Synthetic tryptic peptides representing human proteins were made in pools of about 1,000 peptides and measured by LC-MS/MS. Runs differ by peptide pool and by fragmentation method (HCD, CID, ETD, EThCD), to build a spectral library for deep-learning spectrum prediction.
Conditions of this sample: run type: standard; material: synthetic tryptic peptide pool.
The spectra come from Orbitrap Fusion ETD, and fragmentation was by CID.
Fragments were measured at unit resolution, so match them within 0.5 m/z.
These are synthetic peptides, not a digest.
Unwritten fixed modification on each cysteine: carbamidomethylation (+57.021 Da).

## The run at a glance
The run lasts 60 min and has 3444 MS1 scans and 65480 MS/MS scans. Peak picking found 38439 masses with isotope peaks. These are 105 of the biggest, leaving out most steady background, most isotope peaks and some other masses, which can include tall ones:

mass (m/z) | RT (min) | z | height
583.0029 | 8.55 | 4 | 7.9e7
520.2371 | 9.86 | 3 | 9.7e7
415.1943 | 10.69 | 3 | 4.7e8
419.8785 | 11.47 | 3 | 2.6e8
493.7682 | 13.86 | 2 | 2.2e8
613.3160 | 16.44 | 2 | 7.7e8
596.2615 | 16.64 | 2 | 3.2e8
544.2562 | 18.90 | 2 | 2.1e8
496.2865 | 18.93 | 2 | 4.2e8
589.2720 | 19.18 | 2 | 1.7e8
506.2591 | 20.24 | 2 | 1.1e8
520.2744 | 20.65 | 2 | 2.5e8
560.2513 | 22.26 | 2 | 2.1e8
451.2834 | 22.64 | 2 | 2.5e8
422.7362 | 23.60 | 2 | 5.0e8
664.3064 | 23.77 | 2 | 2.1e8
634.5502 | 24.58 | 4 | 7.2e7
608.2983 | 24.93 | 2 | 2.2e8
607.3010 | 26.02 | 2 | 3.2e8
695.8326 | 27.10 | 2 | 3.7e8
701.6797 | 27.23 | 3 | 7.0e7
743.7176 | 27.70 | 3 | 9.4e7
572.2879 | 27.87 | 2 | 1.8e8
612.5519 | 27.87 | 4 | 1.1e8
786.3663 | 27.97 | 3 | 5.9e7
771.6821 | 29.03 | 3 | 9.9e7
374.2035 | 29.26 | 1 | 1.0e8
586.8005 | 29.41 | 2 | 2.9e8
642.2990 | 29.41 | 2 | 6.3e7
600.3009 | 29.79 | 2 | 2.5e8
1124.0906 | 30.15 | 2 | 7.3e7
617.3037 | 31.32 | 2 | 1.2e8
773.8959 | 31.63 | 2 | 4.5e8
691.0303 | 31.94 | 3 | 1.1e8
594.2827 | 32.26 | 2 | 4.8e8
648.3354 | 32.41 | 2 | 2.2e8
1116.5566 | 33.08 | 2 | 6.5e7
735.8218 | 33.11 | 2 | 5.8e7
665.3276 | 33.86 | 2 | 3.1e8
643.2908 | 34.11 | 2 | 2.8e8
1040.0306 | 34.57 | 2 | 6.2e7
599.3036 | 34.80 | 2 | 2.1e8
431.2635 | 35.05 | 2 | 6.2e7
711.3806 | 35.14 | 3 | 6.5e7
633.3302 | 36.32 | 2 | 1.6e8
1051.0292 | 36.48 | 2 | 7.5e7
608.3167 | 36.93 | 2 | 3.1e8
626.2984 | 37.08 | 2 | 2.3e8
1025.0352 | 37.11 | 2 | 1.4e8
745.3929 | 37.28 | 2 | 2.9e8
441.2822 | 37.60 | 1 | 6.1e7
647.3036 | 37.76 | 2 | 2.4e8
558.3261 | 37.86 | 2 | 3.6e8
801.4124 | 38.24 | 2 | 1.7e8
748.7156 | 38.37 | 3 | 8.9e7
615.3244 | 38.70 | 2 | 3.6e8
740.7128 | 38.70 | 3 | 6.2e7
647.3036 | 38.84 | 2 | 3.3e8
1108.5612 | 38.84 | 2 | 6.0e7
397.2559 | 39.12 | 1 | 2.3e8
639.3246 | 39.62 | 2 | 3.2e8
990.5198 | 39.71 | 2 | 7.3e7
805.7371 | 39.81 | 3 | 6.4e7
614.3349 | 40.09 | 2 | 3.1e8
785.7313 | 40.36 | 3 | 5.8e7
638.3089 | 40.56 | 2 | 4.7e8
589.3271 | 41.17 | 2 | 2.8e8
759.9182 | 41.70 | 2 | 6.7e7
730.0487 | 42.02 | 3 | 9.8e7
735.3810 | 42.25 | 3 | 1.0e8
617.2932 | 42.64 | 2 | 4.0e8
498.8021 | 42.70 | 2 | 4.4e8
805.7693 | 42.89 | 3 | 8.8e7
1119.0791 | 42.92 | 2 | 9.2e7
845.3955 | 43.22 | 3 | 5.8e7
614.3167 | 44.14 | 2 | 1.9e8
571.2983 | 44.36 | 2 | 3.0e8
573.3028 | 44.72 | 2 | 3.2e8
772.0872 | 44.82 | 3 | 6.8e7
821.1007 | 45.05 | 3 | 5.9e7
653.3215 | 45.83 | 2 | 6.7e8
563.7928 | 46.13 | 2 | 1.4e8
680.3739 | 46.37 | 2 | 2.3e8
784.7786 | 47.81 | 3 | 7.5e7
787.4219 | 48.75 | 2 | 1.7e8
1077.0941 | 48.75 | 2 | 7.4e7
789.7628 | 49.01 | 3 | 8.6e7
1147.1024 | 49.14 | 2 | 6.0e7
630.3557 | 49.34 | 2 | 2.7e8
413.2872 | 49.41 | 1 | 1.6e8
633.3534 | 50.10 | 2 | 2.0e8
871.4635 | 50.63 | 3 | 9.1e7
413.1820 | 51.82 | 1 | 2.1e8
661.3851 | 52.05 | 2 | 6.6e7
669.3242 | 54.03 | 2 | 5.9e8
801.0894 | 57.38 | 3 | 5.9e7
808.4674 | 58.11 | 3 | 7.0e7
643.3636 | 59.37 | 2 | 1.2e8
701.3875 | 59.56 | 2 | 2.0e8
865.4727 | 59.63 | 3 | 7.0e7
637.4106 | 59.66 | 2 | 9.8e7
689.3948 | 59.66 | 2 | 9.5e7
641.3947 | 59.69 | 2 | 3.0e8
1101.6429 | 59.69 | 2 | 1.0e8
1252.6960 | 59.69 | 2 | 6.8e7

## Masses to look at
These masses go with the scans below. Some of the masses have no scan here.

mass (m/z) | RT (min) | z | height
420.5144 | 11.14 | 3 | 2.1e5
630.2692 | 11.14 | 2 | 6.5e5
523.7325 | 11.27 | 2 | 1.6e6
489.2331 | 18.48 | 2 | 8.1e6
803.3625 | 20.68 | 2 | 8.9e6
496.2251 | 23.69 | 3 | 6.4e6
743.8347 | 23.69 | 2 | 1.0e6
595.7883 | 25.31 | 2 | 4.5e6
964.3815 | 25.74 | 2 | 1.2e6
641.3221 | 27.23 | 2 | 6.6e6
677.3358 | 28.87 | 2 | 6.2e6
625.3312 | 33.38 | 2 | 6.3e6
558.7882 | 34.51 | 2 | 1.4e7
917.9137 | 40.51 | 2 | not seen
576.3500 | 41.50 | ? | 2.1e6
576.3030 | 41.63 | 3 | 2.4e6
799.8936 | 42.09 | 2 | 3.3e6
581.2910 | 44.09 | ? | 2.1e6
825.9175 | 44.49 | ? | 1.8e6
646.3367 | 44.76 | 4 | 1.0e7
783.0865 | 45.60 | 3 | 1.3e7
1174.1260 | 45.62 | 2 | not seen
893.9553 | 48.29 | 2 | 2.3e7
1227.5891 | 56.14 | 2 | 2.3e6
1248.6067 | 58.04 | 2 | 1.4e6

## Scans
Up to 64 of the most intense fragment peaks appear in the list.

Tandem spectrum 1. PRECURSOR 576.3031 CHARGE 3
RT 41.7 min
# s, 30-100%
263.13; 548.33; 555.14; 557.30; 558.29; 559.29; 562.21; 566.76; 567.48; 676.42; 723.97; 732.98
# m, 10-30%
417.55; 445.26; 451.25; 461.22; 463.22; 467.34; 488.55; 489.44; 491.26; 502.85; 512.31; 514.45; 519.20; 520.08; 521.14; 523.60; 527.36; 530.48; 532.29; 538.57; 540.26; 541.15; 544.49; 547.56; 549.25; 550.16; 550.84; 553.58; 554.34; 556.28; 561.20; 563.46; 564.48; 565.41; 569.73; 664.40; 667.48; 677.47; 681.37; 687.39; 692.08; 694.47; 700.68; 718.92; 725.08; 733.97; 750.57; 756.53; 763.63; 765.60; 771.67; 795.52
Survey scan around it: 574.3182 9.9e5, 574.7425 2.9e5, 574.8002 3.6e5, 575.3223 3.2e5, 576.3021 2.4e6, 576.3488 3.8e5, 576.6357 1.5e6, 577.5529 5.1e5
Top candidate: HPMALHM[Oxidation]VLPAHLPF, 90% or HPM[Oxidation]ALHMVLPAHLPF, 5%
Identified fragments (top candidate): b13 2+ at 732.98; b13-H2O 2+ at 723.97; y2 at 263.13; b12 2+ at 676.42; y14 2+ at 795.52; b5-H2O at 532.29; y6 at 681.37; b6 at 687.39; b8 2+ at 467.34

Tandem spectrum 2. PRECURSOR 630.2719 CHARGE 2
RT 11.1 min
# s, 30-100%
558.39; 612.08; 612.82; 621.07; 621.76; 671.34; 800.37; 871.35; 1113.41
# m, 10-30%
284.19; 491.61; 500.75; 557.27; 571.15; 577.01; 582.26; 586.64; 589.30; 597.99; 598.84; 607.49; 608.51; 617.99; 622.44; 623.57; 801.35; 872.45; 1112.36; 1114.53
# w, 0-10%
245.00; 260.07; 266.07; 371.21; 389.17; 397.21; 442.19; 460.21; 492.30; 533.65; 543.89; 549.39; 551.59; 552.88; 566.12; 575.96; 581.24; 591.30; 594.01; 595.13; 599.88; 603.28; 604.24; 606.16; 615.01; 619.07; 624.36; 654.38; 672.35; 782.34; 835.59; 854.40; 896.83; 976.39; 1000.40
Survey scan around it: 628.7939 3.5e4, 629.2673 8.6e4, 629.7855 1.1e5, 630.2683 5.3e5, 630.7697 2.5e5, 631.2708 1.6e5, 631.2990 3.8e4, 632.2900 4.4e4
Top candidate: SGDEAENCIHK, 99%
Identified fragments: p-H2O 2+ at 621.07; y7 at 871.35; y6 at 800.37; b10 at 1113.41; y5 at 671.34; y9 2+ at 558.39; y8 2+ at 500.75; y4 at 557.27; y7 isotope at 872.45; b10 isotope at 1114.53; y6 isotope at 801.35; b6 at 589.30; b6-H2O at 571.15; y2 at 284.19; y8 at 1000.40; y6-H2O at 782.34; b5 at 460.21; y5 isotope at 672.35; b3 at 260.07; b4 at 389.17; b9 at 976.39; y2-H2O at 266.07; b5-H2O at 442.19; y5-NH3 at 654.38; b4-H2O at 371.21; y7-NH3 at 854.40; y3 at 397.21

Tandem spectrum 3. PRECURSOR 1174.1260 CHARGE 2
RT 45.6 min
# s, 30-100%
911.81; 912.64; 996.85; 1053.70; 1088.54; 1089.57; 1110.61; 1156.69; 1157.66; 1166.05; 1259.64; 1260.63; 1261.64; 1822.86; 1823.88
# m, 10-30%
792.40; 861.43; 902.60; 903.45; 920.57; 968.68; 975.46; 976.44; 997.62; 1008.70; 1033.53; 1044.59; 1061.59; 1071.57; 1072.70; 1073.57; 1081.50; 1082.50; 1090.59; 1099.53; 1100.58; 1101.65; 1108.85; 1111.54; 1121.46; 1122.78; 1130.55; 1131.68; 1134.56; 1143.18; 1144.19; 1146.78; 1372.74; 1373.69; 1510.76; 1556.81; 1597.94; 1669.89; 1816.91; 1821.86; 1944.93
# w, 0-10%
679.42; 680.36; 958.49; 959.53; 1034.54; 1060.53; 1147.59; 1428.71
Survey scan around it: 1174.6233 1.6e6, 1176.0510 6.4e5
Top candidate: QLGLNPQSHLPELQLFQAEGK, 99%
Identified fragments: y11 at 1259.64; y16 2+ at 911.81; b10 at 1088.54; y19 2+ at 1053.70; p-NH3 2+ at 1166.05; y16 at 1821.86; b19 2+ at 1072.70; b10-NH3 at 1071.57; y8-NH3 at 903.45; b9 at 975.46; y7 at 792.40; y12 at 1372.74; y9 at 1033.53; y17 2+ at 968.68; y8 at 920.57; b9 isotope at 976.44; y6 at 679.42; y9 isotope at 1034.54; b9-NH3 at 958.49

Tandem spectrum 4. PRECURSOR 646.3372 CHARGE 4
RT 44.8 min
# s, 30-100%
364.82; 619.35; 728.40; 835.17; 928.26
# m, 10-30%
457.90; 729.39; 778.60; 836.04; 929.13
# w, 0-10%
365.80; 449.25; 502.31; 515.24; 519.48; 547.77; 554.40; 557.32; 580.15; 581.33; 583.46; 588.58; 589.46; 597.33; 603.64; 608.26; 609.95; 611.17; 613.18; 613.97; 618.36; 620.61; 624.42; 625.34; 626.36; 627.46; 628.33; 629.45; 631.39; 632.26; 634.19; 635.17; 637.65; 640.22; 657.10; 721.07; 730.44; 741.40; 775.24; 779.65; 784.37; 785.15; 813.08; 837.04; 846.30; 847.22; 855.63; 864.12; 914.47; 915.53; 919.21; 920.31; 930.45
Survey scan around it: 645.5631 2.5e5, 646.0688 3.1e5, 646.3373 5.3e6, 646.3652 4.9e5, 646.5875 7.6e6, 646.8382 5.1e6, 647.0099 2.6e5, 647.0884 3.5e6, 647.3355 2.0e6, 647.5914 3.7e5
Top candidate: VAKPPVMSFHFAQDLWPEQNIK, 99%
Identified fragments: b15 2+ at 835.17; b16 3+ at 619.35; y6 at 728.40; b16 2+ at 928.26; y6 2+ at 364.82; y6 isotope at 729.39; b14 2+ at 778.60; y7 2+ at 457.90; y7 at 914.47; y5 at 631.39; b10 2+ at 547.77; y4 at 502.31; y7 isotope at 915.53

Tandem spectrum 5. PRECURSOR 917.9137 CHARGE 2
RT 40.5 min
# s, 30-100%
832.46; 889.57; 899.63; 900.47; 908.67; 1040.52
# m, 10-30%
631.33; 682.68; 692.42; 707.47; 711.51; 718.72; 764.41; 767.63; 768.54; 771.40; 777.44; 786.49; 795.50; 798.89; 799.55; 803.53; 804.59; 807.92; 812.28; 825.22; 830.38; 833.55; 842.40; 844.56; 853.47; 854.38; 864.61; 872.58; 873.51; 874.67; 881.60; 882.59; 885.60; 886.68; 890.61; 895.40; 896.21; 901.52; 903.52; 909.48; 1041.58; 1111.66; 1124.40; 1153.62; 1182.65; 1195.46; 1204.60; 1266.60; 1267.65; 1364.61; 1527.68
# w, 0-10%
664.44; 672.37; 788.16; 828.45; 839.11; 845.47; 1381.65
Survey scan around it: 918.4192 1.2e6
Top candidate: ALEAALAAGLHDACYSSD, 99%
Identified fragments: p-H2O 2+ at 908.67; b15 at 1527.68; b13 at 1204.60; b14 at 1364.61; b8 at 711.51; y10 at 1124.40; y11 at 1195.46; y12 at 1266.60; y12 isotope at 1267.65

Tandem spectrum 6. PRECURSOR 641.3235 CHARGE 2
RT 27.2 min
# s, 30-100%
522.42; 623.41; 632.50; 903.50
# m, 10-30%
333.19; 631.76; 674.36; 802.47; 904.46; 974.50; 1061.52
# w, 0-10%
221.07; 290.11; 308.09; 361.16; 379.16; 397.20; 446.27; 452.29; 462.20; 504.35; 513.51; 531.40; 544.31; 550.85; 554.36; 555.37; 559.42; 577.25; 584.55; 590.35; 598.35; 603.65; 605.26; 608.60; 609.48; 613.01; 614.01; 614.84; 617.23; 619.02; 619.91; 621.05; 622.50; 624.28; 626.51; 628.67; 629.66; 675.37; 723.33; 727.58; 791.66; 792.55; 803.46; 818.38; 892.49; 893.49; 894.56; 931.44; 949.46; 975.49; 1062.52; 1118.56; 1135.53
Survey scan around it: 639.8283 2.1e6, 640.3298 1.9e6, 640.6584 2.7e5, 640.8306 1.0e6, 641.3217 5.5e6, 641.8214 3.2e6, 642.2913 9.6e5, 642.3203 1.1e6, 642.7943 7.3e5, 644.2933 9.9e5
Top candidate: YGSATQDLIGEK, 90%
Identified fragments: p-H2O 2+ at 632.50; y10-H2O 2+ at 522.42; y8 at 903.50; y3 at 333.19; y7 at 802.47; y6 at 674.36; y9 at 974.50; y10 at 1061.52; y8 isotope at 904.46; y5 at 559.42; y4 at 446.27; b9 at 949.46; b9-H2O at 931.44; b4-H2O at 361.16; y10 2+ at 531.40; b5-H2O at 462.20; b11 at 1135.53; y7 isotope at 803.46; b4 at 379.16; b3-H2O at 290.11; b6-H2O at 590.35; b2 at 221.07; b3 at 308.09; b7 at 723.33; y10 isotope at 1062.52; y6 isotope at 675.37; y9 isotope at 975.49; b8-H2O at 818.38

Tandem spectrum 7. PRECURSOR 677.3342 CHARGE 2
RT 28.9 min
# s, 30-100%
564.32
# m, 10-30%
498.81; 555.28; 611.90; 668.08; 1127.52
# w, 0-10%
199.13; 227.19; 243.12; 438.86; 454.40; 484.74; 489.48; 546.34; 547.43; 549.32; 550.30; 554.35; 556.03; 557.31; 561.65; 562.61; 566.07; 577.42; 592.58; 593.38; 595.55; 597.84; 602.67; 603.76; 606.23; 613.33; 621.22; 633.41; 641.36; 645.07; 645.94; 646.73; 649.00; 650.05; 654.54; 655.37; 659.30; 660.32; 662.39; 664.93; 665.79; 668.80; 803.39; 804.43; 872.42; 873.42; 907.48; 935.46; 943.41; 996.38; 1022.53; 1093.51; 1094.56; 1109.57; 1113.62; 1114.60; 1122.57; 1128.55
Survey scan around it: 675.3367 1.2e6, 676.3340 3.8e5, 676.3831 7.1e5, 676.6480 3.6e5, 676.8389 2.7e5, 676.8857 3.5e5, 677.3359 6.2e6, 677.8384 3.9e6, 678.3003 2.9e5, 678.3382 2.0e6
Top candidate: LLPSANHSDSAEL, 99%
Identified fragments: y11 2+ at 564.32; b12 2+ or y12-H2O 2+ at 611.90; y11 at 1127.52; p-H2O 2+ at 668.08; y11-H2O 2+ at 555.28; b11 at 1093.51; a5 at 454.40; b11 2+ at 547.43; y11 isotope at 1128.55; a9 at 907.48; y6 at 621.22; b11 isotope at 1094.56

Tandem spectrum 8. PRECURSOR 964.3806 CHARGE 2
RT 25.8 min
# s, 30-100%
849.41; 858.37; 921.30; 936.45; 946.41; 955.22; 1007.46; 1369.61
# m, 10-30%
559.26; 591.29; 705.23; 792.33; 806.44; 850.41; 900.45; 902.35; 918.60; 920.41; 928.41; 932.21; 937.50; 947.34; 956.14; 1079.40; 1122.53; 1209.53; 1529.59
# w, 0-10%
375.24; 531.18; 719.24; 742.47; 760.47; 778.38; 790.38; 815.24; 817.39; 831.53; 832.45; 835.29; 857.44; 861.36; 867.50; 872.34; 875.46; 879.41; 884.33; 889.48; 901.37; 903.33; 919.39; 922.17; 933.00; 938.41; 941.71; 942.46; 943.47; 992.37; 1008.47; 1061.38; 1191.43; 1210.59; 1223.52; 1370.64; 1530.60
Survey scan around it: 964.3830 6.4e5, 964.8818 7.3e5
Top candidate: PDWCCSDASGSNSESLR, 99%
Identified fragments: y9 at 936.45; y8 at 849.41; y10 at 1007.46; p-H2O 2+ at 955.22; b7 at 921.30; y13 at 1369.61; y15 2+ at 858.37; y12 at 1209.53; y11 at 1122.53; y9 isotope at 937.50; y5 at 591.29; y14 at 1529.59; b9 at 1079.40; y7 at 792.33; y8 isotope at 850.41; y6 at 705.23; b4 at 559.26; b6 at 806.44; y10 isotope at 1008.47; y3 at 375.24; b7 isotope at 922.17; b8 at 992.37; b9-H2O at 1061.38; y8-NH3 at 832.45; a6 at 778.38; a4 at 531.18; b5 at 719.24; y14 isotope at 1530.60; y13 isotope at 1370.64; y8-H2O at 831.53; b11 at 1223.52; y12 isotope at 1210.59

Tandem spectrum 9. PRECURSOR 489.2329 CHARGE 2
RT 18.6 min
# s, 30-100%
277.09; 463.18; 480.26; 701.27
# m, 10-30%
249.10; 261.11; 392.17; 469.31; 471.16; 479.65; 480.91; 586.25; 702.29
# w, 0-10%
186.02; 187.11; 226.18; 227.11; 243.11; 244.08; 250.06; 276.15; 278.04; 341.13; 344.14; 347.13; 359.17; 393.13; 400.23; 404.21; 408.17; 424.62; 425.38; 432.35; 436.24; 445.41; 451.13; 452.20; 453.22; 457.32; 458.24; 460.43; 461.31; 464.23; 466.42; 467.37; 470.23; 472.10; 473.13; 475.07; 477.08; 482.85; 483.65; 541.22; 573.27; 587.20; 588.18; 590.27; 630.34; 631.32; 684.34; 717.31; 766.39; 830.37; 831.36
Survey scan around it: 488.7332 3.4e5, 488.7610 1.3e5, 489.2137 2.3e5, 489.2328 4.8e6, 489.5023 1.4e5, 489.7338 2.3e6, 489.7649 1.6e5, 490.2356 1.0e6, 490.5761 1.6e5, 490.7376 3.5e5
Top candidate: FEDVPENK, 99%
Identified fragments: y6 at 701.27; b2 at 277.09; p-H2O 2+ at 480.26; a4 at 463.18; a2 at 249.10; b3 at 392.17; y6 isotope at 702.29; y2 at 261.11; y5 at 586.25; y7 at 830.37; b3 isotope at 393.13; b6 at 717.31; y6-NH3 at 684.34; b7 at 831.36; y2-H2O at 243.11; y5 isotope at 587.20

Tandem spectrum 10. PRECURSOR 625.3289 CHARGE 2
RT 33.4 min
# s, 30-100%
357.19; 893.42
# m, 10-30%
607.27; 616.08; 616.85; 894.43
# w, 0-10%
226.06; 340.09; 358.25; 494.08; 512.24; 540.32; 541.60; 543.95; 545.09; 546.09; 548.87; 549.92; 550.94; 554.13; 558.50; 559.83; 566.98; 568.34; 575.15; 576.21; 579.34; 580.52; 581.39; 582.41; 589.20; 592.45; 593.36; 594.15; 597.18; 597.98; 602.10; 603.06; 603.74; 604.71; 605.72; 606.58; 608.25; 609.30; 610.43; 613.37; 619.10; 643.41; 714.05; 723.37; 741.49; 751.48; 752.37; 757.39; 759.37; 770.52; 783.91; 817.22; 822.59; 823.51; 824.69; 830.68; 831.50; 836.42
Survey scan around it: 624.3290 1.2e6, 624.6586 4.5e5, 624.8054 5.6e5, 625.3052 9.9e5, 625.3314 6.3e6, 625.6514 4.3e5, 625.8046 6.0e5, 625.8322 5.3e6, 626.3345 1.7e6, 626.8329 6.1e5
Top candidate: DGQIISHAAPQL, 98%
Identified fragments: b9 at 893.42; y3 at 357.19; b9 isotope at 894.43; p-H2O 2+ at 616.08; b6-NH3 at 597.18; y3 isotope at 358.25; b7 at 751.48; b6-NH3 isotope at 597.98; y8 at 836.42

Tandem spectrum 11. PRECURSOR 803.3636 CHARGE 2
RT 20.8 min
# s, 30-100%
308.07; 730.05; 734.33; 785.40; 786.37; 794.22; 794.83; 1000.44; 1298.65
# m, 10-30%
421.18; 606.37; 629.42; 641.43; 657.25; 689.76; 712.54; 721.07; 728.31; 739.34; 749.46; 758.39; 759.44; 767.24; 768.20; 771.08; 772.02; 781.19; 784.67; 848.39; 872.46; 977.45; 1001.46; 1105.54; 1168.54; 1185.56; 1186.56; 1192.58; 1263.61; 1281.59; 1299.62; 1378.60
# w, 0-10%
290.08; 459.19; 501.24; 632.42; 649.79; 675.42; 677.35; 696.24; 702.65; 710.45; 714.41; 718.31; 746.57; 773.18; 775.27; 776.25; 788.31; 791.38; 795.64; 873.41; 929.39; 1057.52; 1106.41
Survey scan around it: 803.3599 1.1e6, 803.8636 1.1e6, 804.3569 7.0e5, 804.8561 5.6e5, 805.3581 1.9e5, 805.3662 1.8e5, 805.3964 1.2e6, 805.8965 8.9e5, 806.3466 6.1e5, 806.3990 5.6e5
Top candidate: NLDASKENGAGQICE, 99%
Identified fragments: p-H2O 2+ at 794.22; b13 at 1298.65; b10 at 1000.44; y2 at 308.07; b14 2+ at 730.05; y7 at 734.33; b12 at 1185.56; b8 at 872.46; y5 at 606.37; y13 2+ at 689.76; b7 at 758.39; y11 at 1192.58; y3 at 421.18; b13 isotope at 1299.62; b13-NH3 at 1281.59; y13 at 1378.60; y9 at 977.45; y8 at 848.39; b10 isotope at 1001.46; b12-NH3 at 1168.54; y12 at 1263.61; b6 at 629.42; b12 isotope at 1186.56; y10 at 1105.54; b5 at 501.24; y2-H2O at 290.08; b11 at 1057.52; b9 at 929.39; y12 2+ at 632.42; b8 isotope at 873.41; b13 2+ at 649.79; y10 isotope at 1106.41; y6 at 677.35; y14 2+ at 746.57

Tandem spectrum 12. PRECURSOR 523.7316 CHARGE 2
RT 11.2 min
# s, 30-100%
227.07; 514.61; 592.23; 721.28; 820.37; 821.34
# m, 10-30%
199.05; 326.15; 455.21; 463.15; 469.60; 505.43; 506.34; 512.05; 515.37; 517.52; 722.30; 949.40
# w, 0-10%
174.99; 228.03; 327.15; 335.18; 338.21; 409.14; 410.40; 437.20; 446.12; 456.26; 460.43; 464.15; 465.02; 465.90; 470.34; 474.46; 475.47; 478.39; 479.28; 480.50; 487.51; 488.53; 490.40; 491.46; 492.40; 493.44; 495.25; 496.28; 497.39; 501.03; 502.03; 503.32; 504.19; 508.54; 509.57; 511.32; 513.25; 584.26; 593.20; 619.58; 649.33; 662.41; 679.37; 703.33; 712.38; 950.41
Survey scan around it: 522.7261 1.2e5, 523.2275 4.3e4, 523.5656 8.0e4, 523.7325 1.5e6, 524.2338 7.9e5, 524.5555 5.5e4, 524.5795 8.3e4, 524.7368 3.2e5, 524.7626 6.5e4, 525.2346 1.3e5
Top candidate: PEVEEQCR, 99%
Identified fragments: y6 at 820.37; y5 at 721.28; b2 at 227.07; p-H2O 2+ at 514.61; y6 isotope at 821.34; y4 at 592.23; a2 at 199.05; b3 at 326.15; y3 at 463.15; y7 at 949.40; y5 isotope at 722.30; b4 at 455.21; y2 at 335.18; y4 isotope at 593.20; y7 isotope at 950.41; b5 at 584.26; y3 isotope at 464.15; b4 isotope at 456.26; b6 at 712.38; y5-H2O at 703.33; y3-NH3 at 446.12; b4-H2O at 437.20

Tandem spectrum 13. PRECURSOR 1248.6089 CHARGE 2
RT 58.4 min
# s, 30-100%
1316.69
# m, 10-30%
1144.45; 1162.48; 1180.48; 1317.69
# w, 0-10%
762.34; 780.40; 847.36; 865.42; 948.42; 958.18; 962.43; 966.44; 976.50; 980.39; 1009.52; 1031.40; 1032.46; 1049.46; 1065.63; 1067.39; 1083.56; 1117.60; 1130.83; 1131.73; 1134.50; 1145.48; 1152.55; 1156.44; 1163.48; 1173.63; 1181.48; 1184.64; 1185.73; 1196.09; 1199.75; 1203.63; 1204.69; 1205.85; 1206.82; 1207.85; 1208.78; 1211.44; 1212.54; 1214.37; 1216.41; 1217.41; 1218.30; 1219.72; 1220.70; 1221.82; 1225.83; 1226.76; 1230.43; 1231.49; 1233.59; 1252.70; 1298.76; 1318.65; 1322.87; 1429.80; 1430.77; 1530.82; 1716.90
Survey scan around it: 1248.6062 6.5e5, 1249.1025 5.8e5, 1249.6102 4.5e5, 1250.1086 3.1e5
Top candidate: SLDSDDFWTIPPLTQPFM[Oxidation]LEK, 90%
Identified fragments: y11 at 1316.69; y11 isotope at 1317.69; b10-H2O at 1162.48; b10 at 1180.48; b10-H2O isotope at 1163.48; b10 isotope at 1181.48; b9-H2O at 1049.46; y12 at 1429.80; y13 at 1530.82; y10 at 1219.72; b8-H2O at 948.42; b9 at 1067.39; a10 at 1152.55; y10 isotope at 1220.70; y6 at 780.40; b8 at 966.44; y12 isotope at 1430.77; y8 at 1009.52

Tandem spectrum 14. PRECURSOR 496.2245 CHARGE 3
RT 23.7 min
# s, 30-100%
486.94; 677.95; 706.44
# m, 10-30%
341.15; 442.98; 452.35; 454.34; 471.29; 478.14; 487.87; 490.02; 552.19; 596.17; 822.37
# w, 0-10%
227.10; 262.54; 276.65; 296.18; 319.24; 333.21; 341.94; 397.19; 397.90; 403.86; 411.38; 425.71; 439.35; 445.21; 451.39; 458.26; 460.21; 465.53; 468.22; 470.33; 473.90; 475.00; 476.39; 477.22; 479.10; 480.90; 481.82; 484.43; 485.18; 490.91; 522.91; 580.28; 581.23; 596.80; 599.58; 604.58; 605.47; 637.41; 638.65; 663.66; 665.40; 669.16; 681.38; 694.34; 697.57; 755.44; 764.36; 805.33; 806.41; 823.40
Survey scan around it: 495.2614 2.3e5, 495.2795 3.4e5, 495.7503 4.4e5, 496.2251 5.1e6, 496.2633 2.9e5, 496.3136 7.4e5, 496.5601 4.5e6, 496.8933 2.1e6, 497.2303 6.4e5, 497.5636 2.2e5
Top candidate: HHNYLQNHFYGG, 99%
Identified fragments: b10 2+ at 677.95; b11 2+ at 706.44; b11 3+ at 471.29; b9 2+ at 596.17; b4 at 552.19; b7 2+ at 454.34; y7 at 822.37; b10 3+ at 452.35; y8 2+ at 468.22; b5 2+ at 333.21; y5 at 580.28; y6 at 694.34; y7 isotope at 823.40; b5 at 665.40; y3 at 296.18; y5 isotope at 581.23

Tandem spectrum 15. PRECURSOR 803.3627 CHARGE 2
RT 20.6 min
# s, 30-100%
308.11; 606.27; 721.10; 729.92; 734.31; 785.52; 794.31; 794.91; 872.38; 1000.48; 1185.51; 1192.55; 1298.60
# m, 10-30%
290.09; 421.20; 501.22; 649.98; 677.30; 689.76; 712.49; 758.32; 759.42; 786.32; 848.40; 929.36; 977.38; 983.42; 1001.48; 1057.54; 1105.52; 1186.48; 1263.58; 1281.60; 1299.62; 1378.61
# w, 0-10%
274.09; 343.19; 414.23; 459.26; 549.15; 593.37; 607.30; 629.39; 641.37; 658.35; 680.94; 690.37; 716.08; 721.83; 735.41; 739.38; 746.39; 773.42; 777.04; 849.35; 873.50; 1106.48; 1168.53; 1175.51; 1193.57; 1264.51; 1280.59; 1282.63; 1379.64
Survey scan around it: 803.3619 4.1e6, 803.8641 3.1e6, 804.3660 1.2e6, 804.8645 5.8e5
The same precursor as scan 11 and at about the same time. Shared peaks include scan 11's y8, y9, y10, y11, y12, y13, y13 2+ and y14 2+.
Top candidate: NLDASKENGAGQICE, 99%
Identified fragments: b13 at 1298.60; b10 at 1000.48; p-H2O 2+ at 794.31; y2 at 308.11; b12 at 1185.51; b14 2+ at 729.92; y7 at 734.31; b8 at 872.38; y5 at 606.27; y11 at 1192.55; b13 isotope at 1299.62; y3 at 421.20; y13 at 1378.61; y12 at 1263.58; b13-NH3 at 1281.60; y10 at 1105.52; y8 at 848.40; b7 at 758.32; y9 at 977.38; y13 2+ at 689.76; y6 at 677.30; b10 isotope at 1001.48; b9 at 929.36; y2-H2O at 290.09; b13 2+ at 649.98; b11 at 1057.54; b7 isotope at 759.42; b5 at 501.22; b12 isotope at 1186.48; b10-NH3 at 983.42; b6 at 629.39; b12-NH3 at 1168.53; y12 isotope at 1264.51; b4 at 414.23; b3 at 343.19; b8 isotope at 873.50; y13 isotope at 1379.64; b13-NH3 isotope at 1282.63; y11 isotope at 1193.57; y5 isotope at 607.30; y7 isotope at 735.41; b12 2+ at 593.37; y4 at 549.15; y14 2+ at 746.39; b13-H2O at 1280.59; y8 isotope at 849.35; y13-H2O 2+ at 680.94; y10 isotope at 1106.48; y11-NH3 at 1175.51

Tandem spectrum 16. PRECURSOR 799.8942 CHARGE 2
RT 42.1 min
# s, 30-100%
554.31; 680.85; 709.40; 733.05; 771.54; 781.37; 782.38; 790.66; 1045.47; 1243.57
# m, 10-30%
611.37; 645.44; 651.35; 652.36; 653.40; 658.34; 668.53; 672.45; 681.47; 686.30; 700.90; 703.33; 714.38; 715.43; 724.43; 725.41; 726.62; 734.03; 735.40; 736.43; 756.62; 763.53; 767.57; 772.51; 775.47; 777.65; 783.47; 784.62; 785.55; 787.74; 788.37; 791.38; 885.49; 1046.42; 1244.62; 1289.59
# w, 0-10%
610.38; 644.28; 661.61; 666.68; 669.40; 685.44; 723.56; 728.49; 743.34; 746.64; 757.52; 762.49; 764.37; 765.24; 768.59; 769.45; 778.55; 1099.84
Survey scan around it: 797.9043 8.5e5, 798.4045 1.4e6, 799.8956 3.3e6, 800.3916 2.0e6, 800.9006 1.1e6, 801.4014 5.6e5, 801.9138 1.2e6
Top candidate: NLQPRIYCPFAGY, 99%
Identified fragments: b11 2+ at 680.85; b8 at 1045.47; p-H2O 2+ at 790.66; b12 2+ at 709.40; y5 at 554.31; y10 at 1243.57; y6 at 714.38; b7 at 885.49; y11 2+ at 686.30; b10 at 1289.59; y10 isotope at 1244.62; y6 isotope at 715.43; b8 isotope at 1046.42

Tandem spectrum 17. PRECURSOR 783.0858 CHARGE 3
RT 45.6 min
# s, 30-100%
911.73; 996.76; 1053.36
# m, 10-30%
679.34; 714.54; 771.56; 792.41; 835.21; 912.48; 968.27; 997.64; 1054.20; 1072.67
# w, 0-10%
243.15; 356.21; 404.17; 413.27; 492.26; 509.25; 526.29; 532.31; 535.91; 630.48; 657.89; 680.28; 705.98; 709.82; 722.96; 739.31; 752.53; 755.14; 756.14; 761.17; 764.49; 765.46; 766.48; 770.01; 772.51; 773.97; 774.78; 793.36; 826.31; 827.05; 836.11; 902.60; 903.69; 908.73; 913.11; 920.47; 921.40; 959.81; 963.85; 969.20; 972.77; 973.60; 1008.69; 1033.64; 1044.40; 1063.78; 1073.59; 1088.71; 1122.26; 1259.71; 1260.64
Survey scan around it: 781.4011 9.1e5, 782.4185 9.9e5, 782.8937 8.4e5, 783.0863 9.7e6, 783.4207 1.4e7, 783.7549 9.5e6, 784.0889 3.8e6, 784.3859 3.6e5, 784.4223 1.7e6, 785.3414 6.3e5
The same neutral mass as scan 3, in a different charge state and at about the same time. The peaks in common include that scan's y6, y7, y8, y9, y11, y16 2+, y17 2+ and y19 2+.
Top candidate: QLGLNPQSHLPELQLFQAEGK, 99%
Identified fragments: y19 2+ at 1053.36; y16 2+ at 911.73; b15 2+ at 835.21; y6 at 679.34; b19 2+ at 1072.67; y17 2+ at 968.27; y7 at 792.41; b13 2+ at 714.54; b17 2+ at 972.77; b5 at 526.29; y8 at 920.47; y11 2+ at 630.48; y11 at 1259.71; y8 isotope at 921.40; y7 isotope at 793.36; b5-NH3 at 509.25; b12 2+ at 657.89; y5 at 532.31; y6 isotope at 680.28; y11 isotope at 1260.64; y4 at 404.17; b10 at 1088.71; y9 at 1033.64

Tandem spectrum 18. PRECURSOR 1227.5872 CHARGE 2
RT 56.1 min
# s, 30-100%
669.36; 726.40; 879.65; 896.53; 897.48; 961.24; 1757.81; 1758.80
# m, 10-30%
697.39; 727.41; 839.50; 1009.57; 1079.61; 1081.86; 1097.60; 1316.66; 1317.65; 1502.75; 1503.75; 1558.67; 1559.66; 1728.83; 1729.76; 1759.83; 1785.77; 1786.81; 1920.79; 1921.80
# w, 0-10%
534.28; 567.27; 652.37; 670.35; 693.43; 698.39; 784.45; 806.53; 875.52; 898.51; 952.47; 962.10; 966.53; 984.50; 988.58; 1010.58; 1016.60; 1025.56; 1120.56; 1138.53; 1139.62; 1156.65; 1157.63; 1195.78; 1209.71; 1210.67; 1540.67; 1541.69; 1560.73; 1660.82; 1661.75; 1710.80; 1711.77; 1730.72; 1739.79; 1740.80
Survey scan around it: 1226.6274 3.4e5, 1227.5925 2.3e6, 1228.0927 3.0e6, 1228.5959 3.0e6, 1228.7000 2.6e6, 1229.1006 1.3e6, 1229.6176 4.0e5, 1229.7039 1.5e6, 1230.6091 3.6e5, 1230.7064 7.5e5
Top candidate: YELQYPGTWCFIGLGPPGGWR, 99%
Identified fragments: y16 at 1757.81; y16 isotope at 1758.80; y9 at 896.53; y7 at 726.40; y9 isotope at 897.48; y17 2+ at 961.24; y6 at 669.36; y16 2+ at 879.65; b14 isotope at 1729.76; b14 at 1728.83; y12 at 1316.66; y7 isotope at 727.41; b12 at 1558.67; b5 at 697.39; y12 isotope at 1317.65; b12 isotope at 1559.66; y13 at 1502.75; y13 isotope at 1503.75; y17 isotope at 1921.80; y17 at 1920.79; b15 at 1785.77; b15 isotope at 1786.81; y19 2+ at 1081.86; y10 at 1009.57; y8 at 839.50; y11 at 1156.65; y6 isotope at 670.35; b9 at 1138.53; b14-NH3 at 1711.77; y11 isotope at 1157.63; b5 isotope at 698.39; y10 isotope at 1010.58; b12-H2O at 1540.67; b14-H2O at 1710.80; b8 at 952.47; b9-H2O at 1120.56; y6-NH3 at 652.37; y15 at 1660.82; b4 at 534.28; y16-H2O at 1739.79; y15 isotope at 1661.75

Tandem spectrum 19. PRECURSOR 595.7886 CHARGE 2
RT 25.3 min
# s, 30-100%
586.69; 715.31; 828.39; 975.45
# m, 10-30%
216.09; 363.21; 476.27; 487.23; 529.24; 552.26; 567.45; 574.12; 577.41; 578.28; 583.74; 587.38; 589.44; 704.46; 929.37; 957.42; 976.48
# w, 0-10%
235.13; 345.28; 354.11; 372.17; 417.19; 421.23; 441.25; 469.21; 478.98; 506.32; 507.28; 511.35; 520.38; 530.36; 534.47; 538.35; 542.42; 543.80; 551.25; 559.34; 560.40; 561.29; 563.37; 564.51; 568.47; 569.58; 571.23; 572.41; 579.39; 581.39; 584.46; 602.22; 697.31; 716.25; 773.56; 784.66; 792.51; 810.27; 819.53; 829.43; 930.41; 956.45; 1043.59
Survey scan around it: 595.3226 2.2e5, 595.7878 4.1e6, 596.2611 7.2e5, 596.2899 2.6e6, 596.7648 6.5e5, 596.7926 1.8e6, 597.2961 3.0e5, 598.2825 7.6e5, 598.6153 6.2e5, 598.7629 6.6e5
Top candidate: SKFIIDDHTD, 99%
Identified fragments: p-H2O 2+ at 586.69; y8 at 975.45; y6 at 715.31; y7 at 828.39; b9 2+ at 529.24; b4 at 476.27; b5 at 589.44; b2 at 216.09; y4 at 487.23; b6 at 704.46; y8 isotope at 976.48; y9 2+ at 552.26; b3 at 363.21; y8-H2O at 957.42; y4-H2O at 469.21; b8 at 956.45; b7 at 819.53; y2 at 235.13; b3-H2O at 345.28; y6 isotope at 716.25; y6-H2O at 697.31; y7 isotope at 829.43; y3 at 372.17; y5 at 602.22; b5-NH3 at 572.41; y3-H2O at 354.11

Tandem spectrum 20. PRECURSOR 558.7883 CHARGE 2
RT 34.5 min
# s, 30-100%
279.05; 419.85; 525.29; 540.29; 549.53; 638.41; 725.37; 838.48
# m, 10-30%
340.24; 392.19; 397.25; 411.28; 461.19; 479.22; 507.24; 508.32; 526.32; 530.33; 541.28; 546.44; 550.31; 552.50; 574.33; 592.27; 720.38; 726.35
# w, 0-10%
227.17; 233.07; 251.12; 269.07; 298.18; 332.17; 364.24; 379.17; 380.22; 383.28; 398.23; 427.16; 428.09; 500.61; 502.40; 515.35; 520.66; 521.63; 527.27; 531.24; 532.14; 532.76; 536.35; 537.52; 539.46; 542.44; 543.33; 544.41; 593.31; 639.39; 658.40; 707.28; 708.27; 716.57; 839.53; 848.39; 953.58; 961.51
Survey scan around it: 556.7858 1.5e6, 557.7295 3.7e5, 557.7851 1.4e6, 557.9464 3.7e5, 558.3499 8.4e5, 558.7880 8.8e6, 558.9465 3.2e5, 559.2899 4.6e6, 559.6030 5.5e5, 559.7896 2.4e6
Top candidate: YDISIQQLH, 99%
Identified fragments: y6 at 725.37; p-H2O 2+ at 549.53; y4 at 525.29; y7 at 838.48; b2 at 279.05; y5 at 638.41; y7 2+ at 419.85; b3 at 392.19; b4-H2O at 461.19; y6 isotope at 726.35; b5-H2O at 574.33; b5 at 592.27; y4-NH3 at 508.32; y3 at 397.25; b4 at 479.22; b6 at 720.38; y4-H2O at 507.24; y4 isotope at 526.32; y7 isotope at 839.53; b8 at 961.51; y3-NH3 at 380.22; y5 isotope at 639.39; y3-H2O at 379.17; b7 at 848.39; a3 at 364.24; b5 isotope at 593.31; y2 at 269.07; y3 isotope at 398.23; y8 at 953.58

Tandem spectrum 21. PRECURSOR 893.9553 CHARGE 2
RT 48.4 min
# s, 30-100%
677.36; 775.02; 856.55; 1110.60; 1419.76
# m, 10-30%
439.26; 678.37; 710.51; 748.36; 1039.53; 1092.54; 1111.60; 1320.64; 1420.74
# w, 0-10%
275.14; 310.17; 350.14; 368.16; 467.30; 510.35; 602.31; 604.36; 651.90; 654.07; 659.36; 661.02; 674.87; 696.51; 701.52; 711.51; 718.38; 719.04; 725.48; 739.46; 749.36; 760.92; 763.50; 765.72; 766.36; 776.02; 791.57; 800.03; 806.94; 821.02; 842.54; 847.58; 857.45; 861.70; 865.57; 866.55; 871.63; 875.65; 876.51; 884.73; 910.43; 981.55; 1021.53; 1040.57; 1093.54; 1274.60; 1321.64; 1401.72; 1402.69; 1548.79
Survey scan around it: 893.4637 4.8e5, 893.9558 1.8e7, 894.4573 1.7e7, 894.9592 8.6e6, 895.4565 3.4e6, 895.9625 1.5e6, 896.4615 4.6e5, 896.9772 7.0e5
Top candidate: EAAIQLHEFAPLVEYG, 99%
Identified fragments: b10 at 1110.60; y6 at 677.36; b14 2+ at 775.02; b15 2+ at 856.55; b13 at 1419.76; b13 2+ at 710.51; b10 isotope at 1111.60; b9 at 1039.53; b12 at 1320.64; y7 at 748.36; b13 isotope at 1420.74; b10-H2O at 1092.54; y6 isotope at 678.37; y3-H2O at 350.14; b14 at 1548.79; y3 at 368.16; b9 isotope at 1040.57; b13-H2O at 1401.72; b12 isotope at 1321.64; y4 at 467.30; y11 at 1274.60; b7 at 763.50; y6-H2O at 659.36; y7 isotope at 749.36; b9-H2O at 1021.53

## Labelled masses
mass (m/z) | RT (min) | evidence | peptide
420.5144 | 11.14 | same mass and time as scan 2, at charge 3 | SGDEAENCIHK
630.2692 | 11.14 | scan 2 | SGDEAENCIHK
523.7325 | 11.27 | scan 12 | PEVEEQCR
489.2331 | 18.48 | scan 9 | FEDVPENK
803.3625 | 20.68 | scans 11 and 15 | NLDASKENGAGQICE
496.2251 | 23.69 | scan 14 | HHNYLQNHFYGG
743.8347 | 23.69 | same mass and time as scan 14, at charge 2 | HHNYLQNHFYGG
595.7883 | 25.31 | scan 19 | SKFIIDDHTD
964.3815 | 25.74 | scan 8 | PDWCCSDASGSNSESLR
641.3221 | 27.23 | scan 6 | YGSATQDLIGEK
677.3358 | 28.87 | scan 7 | LLPSANHSDSAEL
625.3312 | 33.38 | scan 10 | DGQIISHAAPQL
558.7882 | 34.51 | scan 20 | YDISIQQLH
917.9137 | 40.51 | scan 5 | ALEAALAAGLHDACYSSD
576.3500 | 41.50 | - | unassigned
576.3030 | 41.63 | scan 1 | HPMALHM[Oxidation]VLPAHLPF (site uncertain)
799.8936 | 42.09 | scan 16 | NLQPRIYCPFAGY
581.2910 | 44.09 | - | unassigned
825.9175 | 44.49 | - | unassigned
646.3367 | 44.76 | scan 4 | VAKPPVMSFHFAQDLWPEQNIK
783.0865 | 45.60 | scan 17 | QLGLNPQSHLPELQLFQAEGK
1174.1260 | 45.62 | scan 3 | QLGLNPQSHLPELQLFQAEGK
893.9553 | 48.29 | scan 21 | EAAIQLHEFAPLVEYG
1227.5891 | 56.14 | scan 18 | YELQYPGTWCFIGLGPPGGWR
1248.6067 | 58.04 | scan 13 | SLDSDDFWTIPPLTQPFM[Oxidation]LEK